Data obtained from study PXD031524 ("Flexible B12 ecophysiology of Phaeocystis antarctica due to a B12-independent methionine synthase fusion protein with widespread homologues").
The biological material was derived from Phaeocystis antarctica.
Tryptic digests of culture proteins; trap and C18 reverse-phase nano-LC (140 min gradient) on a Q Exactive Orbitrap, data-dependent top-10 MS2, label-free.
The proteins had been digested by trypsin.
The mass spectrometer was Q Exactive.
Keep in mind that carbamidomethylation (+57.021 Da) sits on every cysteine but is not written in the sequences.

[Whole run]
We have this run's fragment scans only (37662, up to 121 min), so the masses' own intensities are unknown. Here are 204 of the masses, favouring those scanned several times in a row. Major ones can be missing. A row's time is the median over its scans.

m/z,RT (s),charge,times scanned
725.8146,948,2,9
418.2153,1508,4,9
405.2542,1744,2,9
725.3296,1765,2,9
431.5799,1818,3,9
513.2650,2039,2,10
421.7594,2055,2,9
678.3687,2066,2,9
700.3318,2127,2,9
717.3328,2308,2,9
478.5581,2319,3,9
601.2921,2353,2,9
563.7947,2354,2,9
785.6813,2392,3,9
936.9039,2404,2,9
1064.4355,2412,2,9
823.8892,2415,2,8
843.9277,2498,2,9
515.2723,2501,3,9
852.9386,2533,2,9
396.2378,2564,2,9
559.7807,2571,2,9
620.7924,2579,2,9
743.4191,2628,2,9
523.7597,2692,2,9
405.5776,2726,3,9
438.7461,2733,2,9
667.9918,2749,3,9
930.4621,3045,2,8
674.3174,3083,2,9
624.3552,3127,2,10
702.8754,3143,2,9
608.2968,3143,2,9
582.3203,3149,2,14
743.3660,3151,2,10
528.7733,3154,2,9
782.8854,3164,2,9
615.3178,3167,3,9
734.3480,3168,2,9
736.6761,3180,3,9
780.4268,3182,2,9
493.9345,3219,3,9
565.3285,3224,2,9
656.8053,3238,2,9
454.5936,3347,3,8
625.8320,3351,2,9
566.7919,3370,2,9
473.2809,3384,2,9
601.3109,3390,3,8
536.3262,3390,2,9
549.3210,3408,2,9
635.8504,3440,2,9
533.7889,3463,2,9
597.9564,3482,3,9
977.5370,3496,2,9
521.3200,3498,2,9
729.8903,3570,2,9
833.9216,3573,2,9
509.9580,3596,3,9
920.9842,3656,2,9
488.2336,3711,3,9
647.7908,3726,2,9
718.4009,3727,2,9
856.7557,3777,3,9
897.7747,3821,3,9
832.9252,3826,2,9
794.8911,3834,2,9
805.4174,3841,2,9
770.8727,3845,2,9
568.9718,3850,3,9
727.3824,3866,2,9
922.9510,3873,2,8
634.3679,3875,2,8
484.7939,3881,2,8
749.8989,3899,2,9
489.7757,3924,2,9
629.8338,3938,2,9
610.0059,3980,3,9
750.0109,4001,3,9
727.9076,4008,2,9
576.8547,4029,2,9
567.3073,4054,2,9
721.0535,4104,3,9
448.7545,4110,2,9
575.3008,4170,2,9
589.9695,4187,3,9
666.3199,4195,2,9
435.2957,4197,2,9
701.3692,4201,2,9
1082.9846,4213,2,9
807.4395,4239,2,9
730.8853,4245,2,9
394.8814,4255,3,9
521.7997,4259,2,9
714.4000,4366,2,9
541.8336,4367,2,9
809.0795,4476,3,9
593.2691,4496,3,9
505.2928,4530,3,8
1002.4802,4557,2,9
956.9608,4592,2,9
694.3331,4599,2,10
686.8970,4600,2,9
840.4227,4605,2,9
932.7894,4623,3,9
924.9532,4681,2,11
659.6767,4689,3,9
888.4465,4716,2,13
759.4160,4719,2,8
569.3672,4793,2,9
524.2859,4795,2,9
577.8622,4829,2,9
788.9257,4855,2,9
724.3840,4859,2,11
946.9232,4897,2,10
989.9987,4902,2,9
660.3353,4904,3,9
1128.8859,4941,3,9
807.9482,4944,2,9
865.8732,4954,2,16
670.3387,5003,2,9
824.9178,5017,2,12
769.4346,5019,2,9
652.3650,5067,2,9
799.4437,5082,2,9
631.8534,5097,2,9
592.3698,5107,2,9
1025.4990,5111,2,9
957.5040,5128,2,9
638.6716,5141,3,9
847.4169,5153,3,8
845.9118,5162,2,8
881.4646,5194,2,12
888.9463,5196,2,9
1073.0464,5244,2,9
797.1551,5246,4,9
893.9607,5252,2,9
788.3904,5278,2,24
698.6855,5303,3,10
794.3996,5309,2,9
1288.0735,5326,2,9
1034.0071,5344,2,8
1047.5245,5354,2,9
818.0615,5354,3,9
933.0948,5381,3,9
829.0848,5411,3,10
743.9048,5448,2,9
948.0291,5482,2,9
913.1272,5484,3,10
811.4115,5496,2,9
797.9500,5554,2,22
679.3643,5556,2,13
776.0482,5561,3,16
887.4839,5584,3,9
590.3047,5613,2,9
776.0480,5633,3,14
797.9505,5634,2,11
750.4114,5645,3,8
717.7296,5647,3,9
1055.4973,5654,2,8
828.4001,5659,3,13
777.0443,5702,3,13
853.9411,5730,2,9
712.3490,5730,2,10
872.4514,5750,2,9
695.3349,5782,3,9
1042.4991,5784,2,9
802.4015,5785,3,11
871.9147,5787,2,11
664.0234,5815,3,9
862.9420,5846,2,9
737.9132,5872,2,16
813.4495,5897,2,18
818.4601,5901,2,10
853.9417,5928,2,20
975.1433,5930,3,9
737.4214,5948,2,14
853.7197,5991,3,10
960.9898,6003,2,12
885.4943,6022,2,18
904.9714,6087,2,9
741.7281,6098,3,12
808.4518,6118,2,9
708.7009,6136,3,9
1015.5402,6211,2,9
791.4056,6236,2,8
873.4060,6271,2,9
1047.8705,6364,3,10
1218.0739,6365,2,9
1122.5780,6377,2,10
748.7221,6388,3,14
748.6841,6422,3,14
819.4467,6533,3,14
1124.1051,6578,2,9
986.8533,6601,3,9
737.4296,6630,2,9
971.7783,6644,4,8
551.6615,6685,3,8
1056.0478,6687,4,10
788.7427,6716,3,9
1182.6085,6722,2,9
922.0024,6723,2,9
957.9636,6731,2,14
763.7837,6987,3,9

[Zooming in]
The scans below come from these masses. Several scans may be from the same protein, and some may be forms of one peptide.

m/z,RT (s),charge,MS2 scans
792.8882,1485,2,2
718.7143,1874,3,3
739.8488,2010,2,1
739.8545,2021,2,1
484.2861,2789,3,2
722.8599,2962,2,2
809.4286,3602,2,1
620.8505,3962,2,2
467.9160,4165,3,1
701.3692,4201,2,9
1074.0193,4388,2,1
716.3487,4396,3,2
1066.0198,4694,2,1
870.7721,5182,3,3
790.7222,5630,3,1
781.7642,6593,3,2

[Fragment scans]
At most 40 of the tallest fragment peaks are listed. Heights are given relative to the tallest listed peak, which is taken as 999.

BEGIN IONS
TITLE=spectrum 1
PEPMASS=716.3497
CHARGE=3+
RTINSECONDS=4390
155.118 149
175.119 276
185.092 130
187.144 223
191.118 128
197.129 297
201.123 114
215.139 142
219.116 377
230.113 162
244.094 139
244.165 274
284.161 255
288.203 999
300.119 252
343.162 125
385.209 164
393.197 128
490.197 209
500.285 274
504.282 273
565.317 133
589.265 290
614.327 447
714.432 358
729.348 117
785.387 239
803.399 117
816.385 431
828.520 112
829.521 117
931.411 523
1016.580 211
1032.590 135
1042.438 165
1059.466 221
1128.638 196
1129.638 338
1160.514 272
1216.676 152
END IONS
Assigned peaks:
* 175.119 = y1
* 187.144 = LT-CO internal
* 197.129 = LT-H2O internal
* 215.139 = LT internal
* 219.116 = a2
* 230.113 = TQ internal
* 244.094 = QD internal
* 288.203 = y2
* 343.162 = VQD internal
* 490.197 = b4
* 500.285 = y4
* 589.265 = b5
* 614.327 = y5
* 729.348 = y6
* 785.387 = b7-H2O
* 803.399 = b7
* 816.385 = y7
* 931.411 = y8
* 1042.438 = y9-NH3
* 1059.466 = y9
* 1160.514 = y10
Peptide: M[Oxidation]VQDVLTLATQDSDNPDLR
ID confidence: firm, 99%
Protein: Clathrin/coatomer adaptor adaptin-like N-terminal domain-containing protein (PANT1444_LOCUS19258, A0A7S0NE38)

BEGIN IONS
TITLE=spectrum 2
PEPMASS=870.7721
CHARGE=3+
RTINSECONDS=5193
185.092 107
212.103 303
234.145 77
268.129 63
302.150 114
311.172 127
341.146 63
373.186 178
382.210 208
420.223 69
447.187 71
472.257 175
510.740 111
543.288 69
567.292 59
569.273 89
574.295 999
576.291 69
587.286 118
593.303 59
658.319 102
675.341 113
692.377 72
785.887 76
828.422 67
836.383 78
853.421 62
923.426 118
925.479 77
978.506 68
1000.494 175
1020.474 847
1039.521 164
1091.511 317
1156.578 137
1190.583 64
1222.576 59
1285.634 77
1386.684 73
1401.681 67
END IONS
Assigned peaks:
* 185.092 = PS internal
* 212.103 = NP internal
* 302.150 = y3-NH3
* 311.172 = PNV internal
* 341.146 = DAPG internal
* 373.186 = PGFA internal
* 382.210 = PGLN internal
* 447.187 = PSFD internal
* 472.257 = b5
* 510.740 = y10(2+)
* 543.288 = b6
* 574.295 = y6
* 587.286 = y12-NH3(2+)
* 593.303 = PGLNPN internal
* 828.422 = b9
* 836.383 = y8
* 923.426 = y9
* 925.479 = b10
* 1020.474 = y10
* 1091.511 = y11
* 1190.583 = y12
* 1401.681 = y14
Peptide: AVPGFAVDAPGLNPNVAPSFDPASGSR
ID confidence: good, 90%
Protein: Ketosynthase family 3 (KS3) domain-containing protein (PANT1444_LOCUS18837, A0A7S0NDG9)

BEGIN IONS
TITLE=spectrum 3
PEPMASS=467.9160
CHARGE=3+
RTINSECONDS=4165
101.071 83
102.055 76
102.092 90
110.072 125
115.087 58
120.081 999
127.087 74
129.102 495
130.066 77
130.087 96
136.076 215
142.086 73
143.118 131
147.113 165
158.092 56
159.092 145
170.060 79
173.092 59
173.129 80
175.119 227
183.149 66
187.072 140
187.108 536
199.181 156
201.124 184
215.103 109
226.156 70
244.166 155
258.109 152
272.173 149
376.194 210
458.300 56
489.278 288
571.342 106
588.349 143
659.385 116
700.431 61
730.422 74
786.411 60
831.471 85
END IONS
Assigned peaks:
* 102.055 = imm. E
* 158.092 = y1-NH3
* 175.119 = y1
* 187.108 = a2
* 215.103 = b2
* 258.109 = GEA internal
* 376.194 = y3
* 489.278 = y4
* 588.349 = y5
* 659.385 = y6
* 730.422 = y7
* 831.471 = y8
Peptide: DVGEAVTAAVLSNR
ID confidence: firm, 99%
Protein: Ketosynthase family 3 (KS3) domain-containing protein (PANT1444_LOCUS18837, A0A7S0NDG9)

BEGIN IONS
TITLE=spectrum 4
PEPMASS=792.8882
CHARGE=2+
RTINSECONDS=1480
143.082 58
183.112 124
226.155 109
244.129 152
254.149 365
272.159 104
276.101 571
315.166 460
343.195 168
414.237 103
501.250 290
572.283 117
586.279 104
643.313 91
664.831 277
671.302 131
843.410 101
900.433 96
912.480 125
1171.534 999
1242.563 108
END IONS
Assigned peaks:
* 143.082 = AA internal
* 183.112 = b2-H2O
* 226.155 = PK internal
* 244.129 = TAA internal
* 254.149 = b3-H2O
* 272.159 = b3
* 276.101 = y2
* 315.166 = TAAA internal
* 343.195 = b4
* 414.237 = b5
* 501.250 = y4
* 572.283 = y5
* 586.279 = y12(2+)
* 643.313 = y6
* 843.410 = y8
* 900.433 = y9
* 1171.534 = y12
* 1242.563 = y13
Peptide: VTAAAPSSGEAAAPKPC
ID confidence: firm, 99%
Protein: Ketosynthase family 3 (KS3) domain-containing protein (PANT1444_LOCUS18837, A0A7S0NDG9)

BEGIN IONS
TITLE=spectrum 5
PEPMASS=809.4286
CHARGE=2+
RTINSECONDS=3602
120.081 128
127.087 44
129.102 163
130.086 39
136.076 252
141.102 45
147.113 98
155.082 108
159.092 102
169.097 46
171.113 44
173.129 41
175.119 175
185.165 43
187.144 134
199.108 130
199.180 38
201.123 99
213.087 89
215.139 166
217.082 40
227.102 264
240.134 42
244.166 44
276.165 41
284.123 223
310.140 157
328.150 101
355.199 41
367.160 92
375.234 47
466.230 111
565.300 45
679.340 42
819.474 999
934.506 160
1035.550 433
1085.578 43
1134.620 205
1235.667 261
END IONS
Assigned peaks:
* 127.087 = GP-CO internal
* 129.102 = a2
* 136.076 = imm. Y
* 141.102 = PA-CO internal
* 155.082 = GP internal
* 169.097 = PA internal
* 173.129 = TV-CO internal
* 175.119 = y1
* 199.108 = PE-CO internal
* 201.123 = TV internal
* 213.087 = DP internal
* 217.082 = TD internal
* 227.102 = PE internal
* 276.165 = y2
* 284.123 = GPE internal
* 310.140 = PET-H2O internal
* 328.150 = PET internal
* 375.234 = y3
* 466.230 = b5-H2O
* 565.300 = b6-H2O
* 819.474 = y7
* 934.506 = y8
* 1035.550 = y9
* 1134.620 = y10
* 1235.667 = y11
Peptide: VGPETVTDPAYIVTR
ID confidence: firm, 99%
Protein: U3 small nucleolar ribonucleoprotein protein IMP3 (PANT1444_LOCUS9289, A0A7S0HJQ0)

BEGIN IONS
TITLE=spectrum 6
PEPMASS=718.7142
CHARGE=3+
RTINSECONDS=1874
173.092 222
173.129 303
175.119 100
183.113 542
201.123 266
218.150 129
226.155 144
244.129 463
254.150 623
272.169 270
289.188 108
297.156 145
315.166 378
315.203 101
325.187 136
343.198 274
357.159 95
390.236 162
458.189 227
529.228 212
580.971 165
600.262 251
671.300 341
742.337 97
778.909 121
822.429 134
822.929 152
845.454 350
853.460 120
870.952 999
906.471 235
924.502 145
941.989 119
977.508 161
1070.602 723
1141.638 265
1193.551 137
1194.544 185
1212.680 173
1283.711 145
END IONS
Compared with scan 4, the neutral mass is about 569.36 Da heavier. Recurring here: that scan's b4. Shifted by that mass, divided by the ion's charge: scan 4's y2 to 845.454 (y8 here), y4 to 1070.602 (y10 here), y5 to 1141.638 (y11 here), y6 to 1212.680 (y12 here), y12(2+) to 870.952 (y18(2+) here).
Assigned peaks:
* 173.092 = TA internal
* 173.129 = a2
* 183.113 = b2-H2O
* 201.123 = b2
* 218.150 = y2
* 226.155 = PK internal
* 244.129 = TAA internal
* 254.150 = b3-H2O
* 289.188 = y3
* 315.166 = TAAA internal
* 315.203 = a4
* 325.187 = b4-H2O
* 343.198 = b4
* 357.159 = PCV internal
* 390.236 = y4
* 458.189 = PSSGE internal
* 529.228 = PSSGEA internal
* 778.909 = y16(2+)
* 822.429 = y17(2+)
* 822.929 = y17(2+)+i
* 845.454 = y8
* 870.952 = y18(2+)
* 906.471 = y19(2+)
* 941.989 = y20(2+)
* 977.508 = y21(2+)
* 1070.602 = y10
* 1141.638 = y11
* 1212.680 = y12
* 1283.711 = y13
Peptide: VTAAAPSSGEAAAPKPCVVTAAK
ID confidence: firm, 99%
Protein: Ketosynthase family 3 (KS3) domain-containing protein (PANT1444_LOCUS18837, A0A7S0NDG9)

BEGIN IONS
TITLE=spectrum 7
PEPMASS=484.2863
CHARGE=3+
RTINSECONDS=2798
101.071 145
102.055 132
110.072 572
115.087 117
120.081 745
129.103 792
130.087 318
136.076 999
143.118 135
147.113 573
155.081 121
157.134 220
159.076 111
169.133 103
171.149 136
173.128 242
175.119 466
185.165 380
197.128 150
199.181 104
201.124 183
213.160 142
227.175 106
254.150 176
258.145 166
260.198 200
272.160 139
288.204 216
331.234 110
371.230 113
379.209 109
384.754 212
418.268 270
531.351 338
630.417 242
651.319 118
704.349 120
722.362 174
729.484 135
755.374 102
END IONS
Assigned peaks:
* 101.071 = imm. Q
* 110.072 = imm. H
* 129.103 = y1-H2O
* 130.087 = y1-NH3
* 147.113 = y1
* 201.124 = y4-NH3(2+)
* 254.150 = LSA-H2O internal
* 258.145 = SAV internal
* 260.198 = y2
* 272.160 = LSA internal
* 331.234 = y3
* 371.230 = VLSA internal
* 379.209 = b3
* 418.268 = y4
* 531.351 = y5
* 630.417 = y6
* 651.319 = b6
* 704.349 = b7-H2O
* 722.362 = b7
* 729.484 = y7
Peptide: LQHANSAVVLSAIK
ID confidence: firm, 99%
Protein: Clathrin/coatomer adaptor adaptin-like N-terminal domain-containing protein (PANT1444_LOCUS19258, A0A7S0NE38)

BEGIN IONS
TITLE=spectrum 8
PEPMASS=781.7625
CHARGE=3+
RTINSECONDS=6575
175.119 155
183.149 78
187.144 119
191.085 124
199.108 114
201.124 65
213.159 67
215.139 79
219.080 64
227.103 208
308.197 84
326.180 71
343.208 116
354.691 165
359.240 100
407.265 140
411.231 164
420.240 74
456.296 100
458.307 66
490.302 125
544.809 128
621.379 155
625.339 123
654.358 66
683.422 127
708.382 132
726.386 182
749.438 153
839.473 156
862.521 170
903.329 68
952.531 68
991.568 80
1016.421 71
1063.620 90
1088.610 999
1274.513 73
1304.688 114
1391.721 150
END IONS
Assigned peaks:
* 175.119 = y1
* 187.144 = TL-CO internal
* 191.085 = a2
* 199.108 = EP-CO internal
* 201.124 = VT internal
* 213.159 = LV internal
* 215.139 = TL internal
* 219.080 = b2
* 227.103 = EP internal
* 308.197 = PPL internal
* 359.240 = y3
* 407.265 = PPLV internal
* 458.307 = y4
* 544.809 = y9(2+)
* 621.379 = y5
* 625.339 = b6
* 708.382 = b7-H2O
* 726.386 = b7
* 749.438 = y6
* 839.473 = b8
* 862.521 = y7
* 991.568 = y8
* 1088.610 = y9
* 1304.688 = y11
* 1391.721 = y12
Peptide: M[Oxidation]APPLVTLLSSEPEIQYVALR
ID confidence: firm, 99%
Protein: Clathrin/coatomer adaptor adaptin-like N-terminal domain-containing protein (PANT1444_LOCUS19258, A0A7S0NE38)

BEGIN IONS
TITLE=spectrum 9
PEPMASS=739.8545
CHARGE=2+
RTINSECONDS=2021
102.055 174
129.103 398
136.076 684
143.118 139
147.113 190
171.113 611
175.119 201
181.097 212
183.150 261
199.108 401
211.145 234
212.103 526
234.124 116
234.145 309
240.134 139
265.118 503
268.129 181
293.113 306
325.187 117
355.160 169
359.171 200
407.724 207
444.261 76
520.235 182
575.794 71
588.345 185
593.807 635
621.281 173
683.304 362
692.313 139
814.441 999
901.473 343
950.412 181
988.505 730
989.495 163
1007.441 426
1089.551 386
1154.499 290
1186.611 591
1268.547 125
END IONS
Assigned peaks:
* 129.103 = y1-H2O
* 147.113 = y1
* 183.150 = a2
* 211.145 = b2
* 234.145 = y2
* 325.187 = b3
* 359.171 = PNF internal
* 520.235 = y5
* 621.281 = y6
* 683.304 = y14(2+)
* 692.313 = y7
* 950.412 = y10
* 1007.441 = y11
* 1154.499 = y12
* 1268.547 = y13
Peptide: LPNFGGSNATGNDSK
ID confidence: good, 90%
Protein: Clathrin/coatomer adaptor adaptin-like N-terminal domain-containing protein (PANT1444_LOCUS19258, A0A7S0NE38)

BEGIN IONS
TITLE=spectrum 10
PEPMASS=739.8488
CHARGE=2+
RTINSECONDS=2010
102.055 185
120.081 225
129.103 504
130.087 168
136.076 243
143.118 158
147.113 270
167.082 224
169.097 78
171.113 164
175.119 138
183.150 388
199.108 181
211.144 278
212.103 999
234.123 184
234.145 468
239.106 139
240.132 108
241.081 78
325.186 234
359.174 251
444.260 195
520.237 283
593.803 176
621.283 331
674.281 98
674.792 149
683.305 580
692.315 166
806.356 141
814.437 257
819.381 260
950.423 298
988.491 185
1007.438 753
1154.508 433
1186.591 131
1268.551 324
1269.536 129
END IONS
Same precursor as scan 9 and at about the same time. Recurring here: that scan's y5, y6, y7, y10, y11, y12, y13 and y14(2+).
Assigned peaks:
* 120.081 = imm. F
* 129.103 = y1-H2O
* 130.087 = y1-NH3
* 147.113 = y1
* 183.150 = a2
* 211.144 = b2
* 212.103 = PN internal
* 234.145 = y2
* 325.186 = b3
* 359.174 = PNF internal
* 520.237 = y5
* 621.283 = y6
* 674.792 = y14-NH3(2+)
* 683.305 = y14(2+)
* 692.315 = y7
* 806.356 = y8
* 950.423 = y10
* 1007.438 = y11
* 1154.508 = y12
* 1268.551 = y13
Peptide: LPNFGGSNATGNDSK
ID confidence: firm, 99%
Protein: Clathrin/coatomer adaptor adaptin-like N-terminal domain-containing protein (PANT1444_LOCUS19258, A0A7S0NE38)

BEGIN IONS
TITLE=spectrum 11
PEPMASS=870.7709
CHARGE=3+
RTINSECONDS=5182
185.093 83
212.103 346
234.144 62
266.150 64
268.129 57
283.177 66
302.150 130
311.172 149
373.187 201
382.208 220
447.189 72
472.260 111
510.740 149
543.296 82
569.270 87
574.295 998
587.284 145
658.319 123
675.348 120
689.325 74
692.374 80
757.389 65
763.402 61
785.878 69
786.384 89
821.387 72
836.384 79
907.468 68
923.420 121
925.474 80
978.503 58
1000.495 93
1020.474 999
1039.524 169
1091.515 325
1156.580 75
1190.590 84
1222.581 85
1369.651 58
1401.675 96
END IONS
The same precursor as scan 2 and at about the same time. Shared peaks include that scan's y6, y8, y9, y10, y10(2+), y11, y12 and y14.
Assigned peaks:
* 185.093 = PS internal
* 212.103 = NP internal
* 302.150 = y3-NH3
* 311.172 = PNV internal
* 373.187 = PGFA internal
* 382.208 = PGLN internal
* 447.189 = PSFD internal
* 472.260 = b5
* 510.740 = y10(2+)
* 543.296 = b6
* 574.295 = y6
* 587.284 = y12-NH3(2+)
* 689.325 = y7
* 757.389 = b8
* 836.384 = y8
* 907.468 = b10-H2O
* 923.420 = y9
* 925.474 = b10
* 1020.474 = y10
* 1091.515 = y11
* 1190.590 = y12
* 1401.675 = y14
Peptide: AVPGFAVDAPGLNPNVAPSFDPASGSR
ID confidence: good, 90%
Protein: Ketosynthase family 3 (KS3) domain-containing protein (PANT1444_LOCUS18837, A0A7S0NDG9)

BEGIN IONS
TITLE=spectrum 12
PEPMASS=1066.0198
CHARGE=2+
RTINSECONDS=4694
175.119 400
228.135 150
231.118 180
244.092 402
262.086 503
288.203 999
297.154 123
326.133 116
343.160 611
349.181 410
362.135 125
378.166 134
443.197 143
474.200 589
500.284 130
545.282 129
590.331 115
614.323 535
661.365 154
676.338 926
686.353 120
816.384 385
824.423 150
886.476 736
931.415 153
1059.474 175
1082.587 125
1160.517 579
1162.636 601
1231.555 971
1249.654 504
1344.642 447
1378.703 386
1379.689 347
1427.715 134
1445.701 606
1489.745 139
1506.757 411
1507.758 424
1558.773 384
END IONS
Compared with scan 1, this peptide measures about 16.00 Da lighter. The peaks in common include scan 1's y1, y2, y4, y5, y7, y8, y9 and y10. Shifted by that mass: scan 1's b4 to 474.200.
Assigned peaks:
* 175.119 = y1
* 228.135 = VQ internal
* 231.118 = b2
* 244.092 = QD internal
* 288.203 = y2
* 343.160 = VQD internal
* 474.200 = b4
* 500.284 = y4
* 614.323 = y5
* 686.353 = b6
* 816.384 = y7
* 931.415 = y8
* 1059.474 = y9
* 1160.517 = y10
* 1231.555 = y11
* 1344.642 = y12
* 1445.701 = y13
* 1558.773 = y14
Peptide: MVQDVLTLATQDSDNPDLR
ID confidence: firm, 99%
Protein: Clathrin/coatomer adaptor adaptin-like N-terminal domain-containing protein (PANT1444_LOCUS19258, A0A7S0NE38)

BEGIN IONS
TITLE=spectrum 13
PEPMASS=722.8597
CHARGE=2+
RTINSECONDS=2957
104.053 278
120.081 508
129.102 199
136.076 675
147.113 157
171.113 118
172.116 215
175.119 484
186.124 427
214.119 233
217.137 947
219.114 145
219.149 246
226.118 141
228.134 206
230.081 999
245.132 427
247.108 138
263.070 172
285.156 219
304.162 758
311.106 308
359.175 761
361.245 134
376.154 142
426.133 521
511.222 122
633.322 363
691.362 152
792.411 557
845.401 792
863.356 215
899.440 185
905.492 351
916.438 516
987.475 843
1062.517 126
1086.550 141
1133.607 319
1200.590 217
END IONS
Assigned peaks:
* 104.053 = imm. M
* 129.102 = y1-H2O
* 136.076 = imm. Y
* 147.113 = y1
* 247.108 = b2-CH4SO
* 311.106 = b2
* 361.245 = y3
* 376.154 = M[Oxidation]DL internal
* 426.133 = b3
* 691.362 = y6
* 792.411 = y7
* 905.492 = y8
* 1133.607 = y10
Peptide: YM[Oxidation]DLITSQDTLK via the M+1 peak
ID confidence: firm, 99%
Protein: Clathrin/coatomer adaptor adaptin-like N-terminal domain-containing protein (PANT1444_LOCUS19258, A0A7S0NE38)

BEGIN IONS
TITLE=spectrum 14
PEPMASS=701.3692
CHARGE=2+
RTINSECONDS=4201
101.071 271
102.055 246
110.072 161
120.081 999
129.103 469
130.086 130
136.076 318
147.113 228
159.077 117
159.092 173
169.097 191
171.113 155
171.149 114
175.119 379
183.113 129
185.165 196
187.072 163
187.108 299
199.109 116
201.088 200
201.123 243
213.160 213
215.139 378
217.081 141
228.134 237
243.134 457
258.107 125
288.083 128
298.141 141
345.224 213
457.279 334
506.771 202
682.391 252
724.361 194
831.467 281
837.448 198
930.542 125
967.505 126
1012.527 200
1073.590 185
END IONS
Assigned peaks:
* 102.055 = imm. E
* 175.119 = y1
* 187.108 = a2
* 831.467 = y8
* 930.542 = y9
Peptide: DVGEAVTAAVLSNR
ID confidence: tentative, 60%
Protein: Ketosynthase family 3 (KS3) domain-containing protein (PANT1444_LOCUS18837, A0A7S0NDG9), if the peptide is right

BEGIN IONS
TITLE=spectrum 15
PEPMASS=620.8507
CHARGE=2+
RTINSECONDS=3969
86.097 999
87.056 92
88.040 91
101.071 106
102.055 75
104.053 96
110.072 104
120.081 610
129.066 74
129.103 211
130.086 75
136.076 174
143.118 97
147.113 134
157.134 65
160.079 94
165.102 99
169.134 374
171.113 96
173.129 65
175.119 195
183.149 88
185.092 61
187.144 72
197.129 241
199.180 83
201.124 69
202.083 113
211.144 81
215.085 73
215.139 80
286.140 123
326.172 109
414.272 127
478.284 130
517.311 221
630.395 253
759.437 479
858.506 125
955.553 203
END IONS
Assigned peaks:
* 86.097 = imm. L/I
* 88.040 = imm. D
* 102.055 = imm. E
* 143.118 = a2
* 169.134 = PV-CO internal
* 171.113 = b2
* 173.129 = LS-CO internal
* 175.119 = y1
* 197.129 = PV internal
* 201.124 = LS internal
* 286.140 = b3
* 326.172 = PVE internal
* 478.284 = y9(2+)
* 517.311 = y5
* 630.395 = y6
* 759.437 = y7
* 858.506 = y8
* 955.553 = y9
Peptide: LGDPVELSALAR
ID confidence: firm, 99%
Protein: Ketosynthase family 3 (KS3) domain-containing protein (PANT1444_LOCUS18837, A0A7S0NDG9)

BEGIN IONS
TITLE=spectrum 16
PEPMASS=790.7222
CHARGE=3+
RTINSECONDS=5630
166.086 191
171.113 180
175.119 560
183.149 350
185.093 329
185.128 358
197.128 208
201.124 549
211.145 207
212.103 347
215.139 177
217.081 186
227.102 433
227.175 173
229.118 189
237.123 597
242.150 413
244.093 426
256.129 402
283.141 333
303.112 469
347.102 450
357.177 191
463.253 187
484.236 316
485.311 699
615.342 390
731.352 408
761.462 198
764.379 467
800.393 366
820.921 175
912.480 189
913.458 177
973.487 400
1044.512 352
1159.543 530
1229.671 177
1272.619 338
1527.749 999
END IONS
Assigned peaks:
* 242.150 = AGL internal
* 244.093 = DAG internal
* 256.129 = PSA internal
* 303.112 = b3
* 347.102 = CAD internal
* 357.177 = y7-H2O(2+)
* 463.253 = y5
* 731.352 = y7
* 764.379 = y15(2+)
* 820.921 = y16(2+)
* 973.487 = y9
* 1044.512 = y10
* 1159.543 = y11
* 1272.619 = y12
* 1527.749 = y15
Peptide: AACADAGLLPSALDAIEMHGTGTK
ID confidence: good, 90%
Protein: Ketosynthase family 3 (KS3) domain-containing protein (PANT1444_LOCUS18837, A0A7S0NDG9)

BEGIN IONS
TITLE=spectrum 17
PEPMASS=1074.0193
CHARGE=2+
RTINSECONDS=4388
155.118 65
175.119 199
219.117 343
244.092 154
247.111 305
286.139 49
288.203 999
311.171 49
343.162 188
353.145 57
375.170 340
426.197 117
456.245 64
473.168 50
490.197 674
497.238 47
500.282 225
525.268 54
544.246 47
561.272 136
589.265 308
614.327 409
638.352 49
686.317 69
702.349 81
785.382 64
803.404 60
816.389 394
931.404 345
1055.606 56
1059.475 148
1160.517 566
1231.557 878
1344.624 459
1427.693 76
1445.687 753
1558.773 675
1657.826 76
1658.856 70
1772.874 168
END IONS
The same neutral mass as scan 1, in a different charge state and at about the same time. The peaks in common include scan 1's y1, y2, y4, y5, y7, y8, y9 and y10.
Assigned peaks:
* 175.119 = y1
* 219.117 = a2
* 244.092 = QD internal
* 247.111 = b2
* 288.203 = y2
* 311.171 = b3-CH4SO
* 343.162 = VQD internal
* 375.170 = b3
* 426.197 = b4-CH4SO
* 456.245 = QDVL internal
* 473.168 = b4-NH3
* 490.197 = b4
* 500.282 = y4
* 525.268 = b5-CH4SO
* 561.272 = a5
* 589.265 = b5
* 614.327 = y5
* 638.352 = b6-CH4SO
* 702.349 = b6
* 785.382 = b7-H2O
* 803.404 = b7
* 816.389 = y7
* 931.404 = y8
* 1059.475 = y9
* 1160.517 = y10
* 1231.557 = y11
* 1427.693 = y13-H2O
* 1445.687 = y13
* 1558.773 = y14
* 1657.826 = y15
* 1772.874 = y16
Peptide: M[Oxidation]VQDVLTLATQDSDNPDLR
ID confidence: firm, 99%
Protein: Clathrin/coatomer adaptor adaptin-like N-terminal domain-containing protein (PANT1444_LOCUS19258, A0A7S0NE38)

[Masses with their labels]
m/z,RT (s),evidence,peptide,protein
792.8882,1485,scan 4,VTAAAPSSGEAAAPKPC,Ketosynthase family 3 (KS3) domain-containing protein (A0A7S0NDG9)
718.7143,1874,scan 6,VTAAAPSSGEAAAPKPCVVTAAK,Ketosynthase family 3 (KS3) domain-containing protein (A0A7S0NDG9)
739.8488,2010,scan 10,LPNFGGSNATGNDSK,Clathrin/coatomer adaptor adaptin-like N-terminal domain-containing protein (A0A7S0NE38)
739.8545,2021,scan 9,LPNFGGSNATGNDSK,Clathrin/coatomer adaptor adaptin-like N-terminal domain-containing protein (A0A7S0NE38)
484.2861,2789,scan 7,LQHANSAVVLSAIK,Clathrin/coatomer adaptor adaptin-like N-terminal domain-containing protein (A0A7S0NE38)
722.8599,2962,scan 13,YM[Oxidation]DLITSQDTLK via the M+1 peak,Clathrin/coatomer adaptor adaptin-like N-terminal domain-containing protein (A0A7S0NE38)
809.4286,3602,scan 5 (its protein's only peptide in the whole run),VGPETVTDPAYIVTR,U3 small nucleolar ribonucleoprotein protein IMP3 (A0A7S0HJQ0) (rests on one peptide)
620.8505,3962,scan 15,LGDPVELSALAR,Ketosynthase family 3 (KS3) domain-containing protein (A0A7S0NDG9)
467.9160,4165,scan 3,DVGEAVTAAVLSNR,Ketosynthase family 3 (KS3) domain-containing protein (A0A7S0NDG9)
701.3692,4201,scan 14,DVGEAVTAAVLSNR (uncertain),"Ketosynthase family 3 (KS3) domain-containing protein (A0A7S0NDG9), if the peptide is right"
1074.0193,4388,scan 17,M[Oxidation]VQDVLTLATQDSDNPDLR,Clathrin/coatomer adaptor adaptin-like N-terminal domain-containing protein (A0A7S0NE38)
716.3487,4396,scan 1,M[Oxidation]VQDVLTLATQDSDNPDLR,Clathrin/coatomer adaptor adaptin-like N-terminal domain-containing protein (A0A7S0NE38)
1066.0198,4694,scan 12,MVQDVLTLATQDSDNPDLR,Clathrin/coatomer adaptor adaptin-like N-terminal domain-containing protein (A0A7S0NE38)
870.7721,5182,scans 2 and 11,AVPGFAVDAPGLNPNVAPSFDPASGSR,Ketosynthase family 3 (KS3) domain-containing protein (A0A7S0NDG9)
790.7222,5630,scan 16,AACADAGLLPSALDAIEMHGTGTK,Ketosynthase family 3 (KS3) domain-containing protein (A0A7S0NDG9)
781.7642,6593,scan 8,M[Oxidation]APPLVTLLSSEPEIQYVALR,Clathrin/coatomer adaptor adaptin-like N-terminal domain-containing protein (A0A7S0NE38)

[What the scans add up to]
- Scans 1, 7, 8, 9, 10, 12, 13 and 17: 5 peptides of Clathrin/coatomer adaptor adaptin-like N-terminal domain-containing protein (PANT1444_LOCUS19258, A0A7S0NE38). These scans cover residues 25-39, 283-296, 301-312, 318-338 and 536-554 of its 700 residues.
- Scans 2, 3, 4, 6, 11, 15 and 16: 6 peptides of Ketosynthase family 3 (KS3) domain-containing protein (PANT1444_LOCUS18837, A0A7S0NDG9). These scans cover residues 165-178, 352-410 and 436-462 of its 553 residues. Scan 14 may belong here too.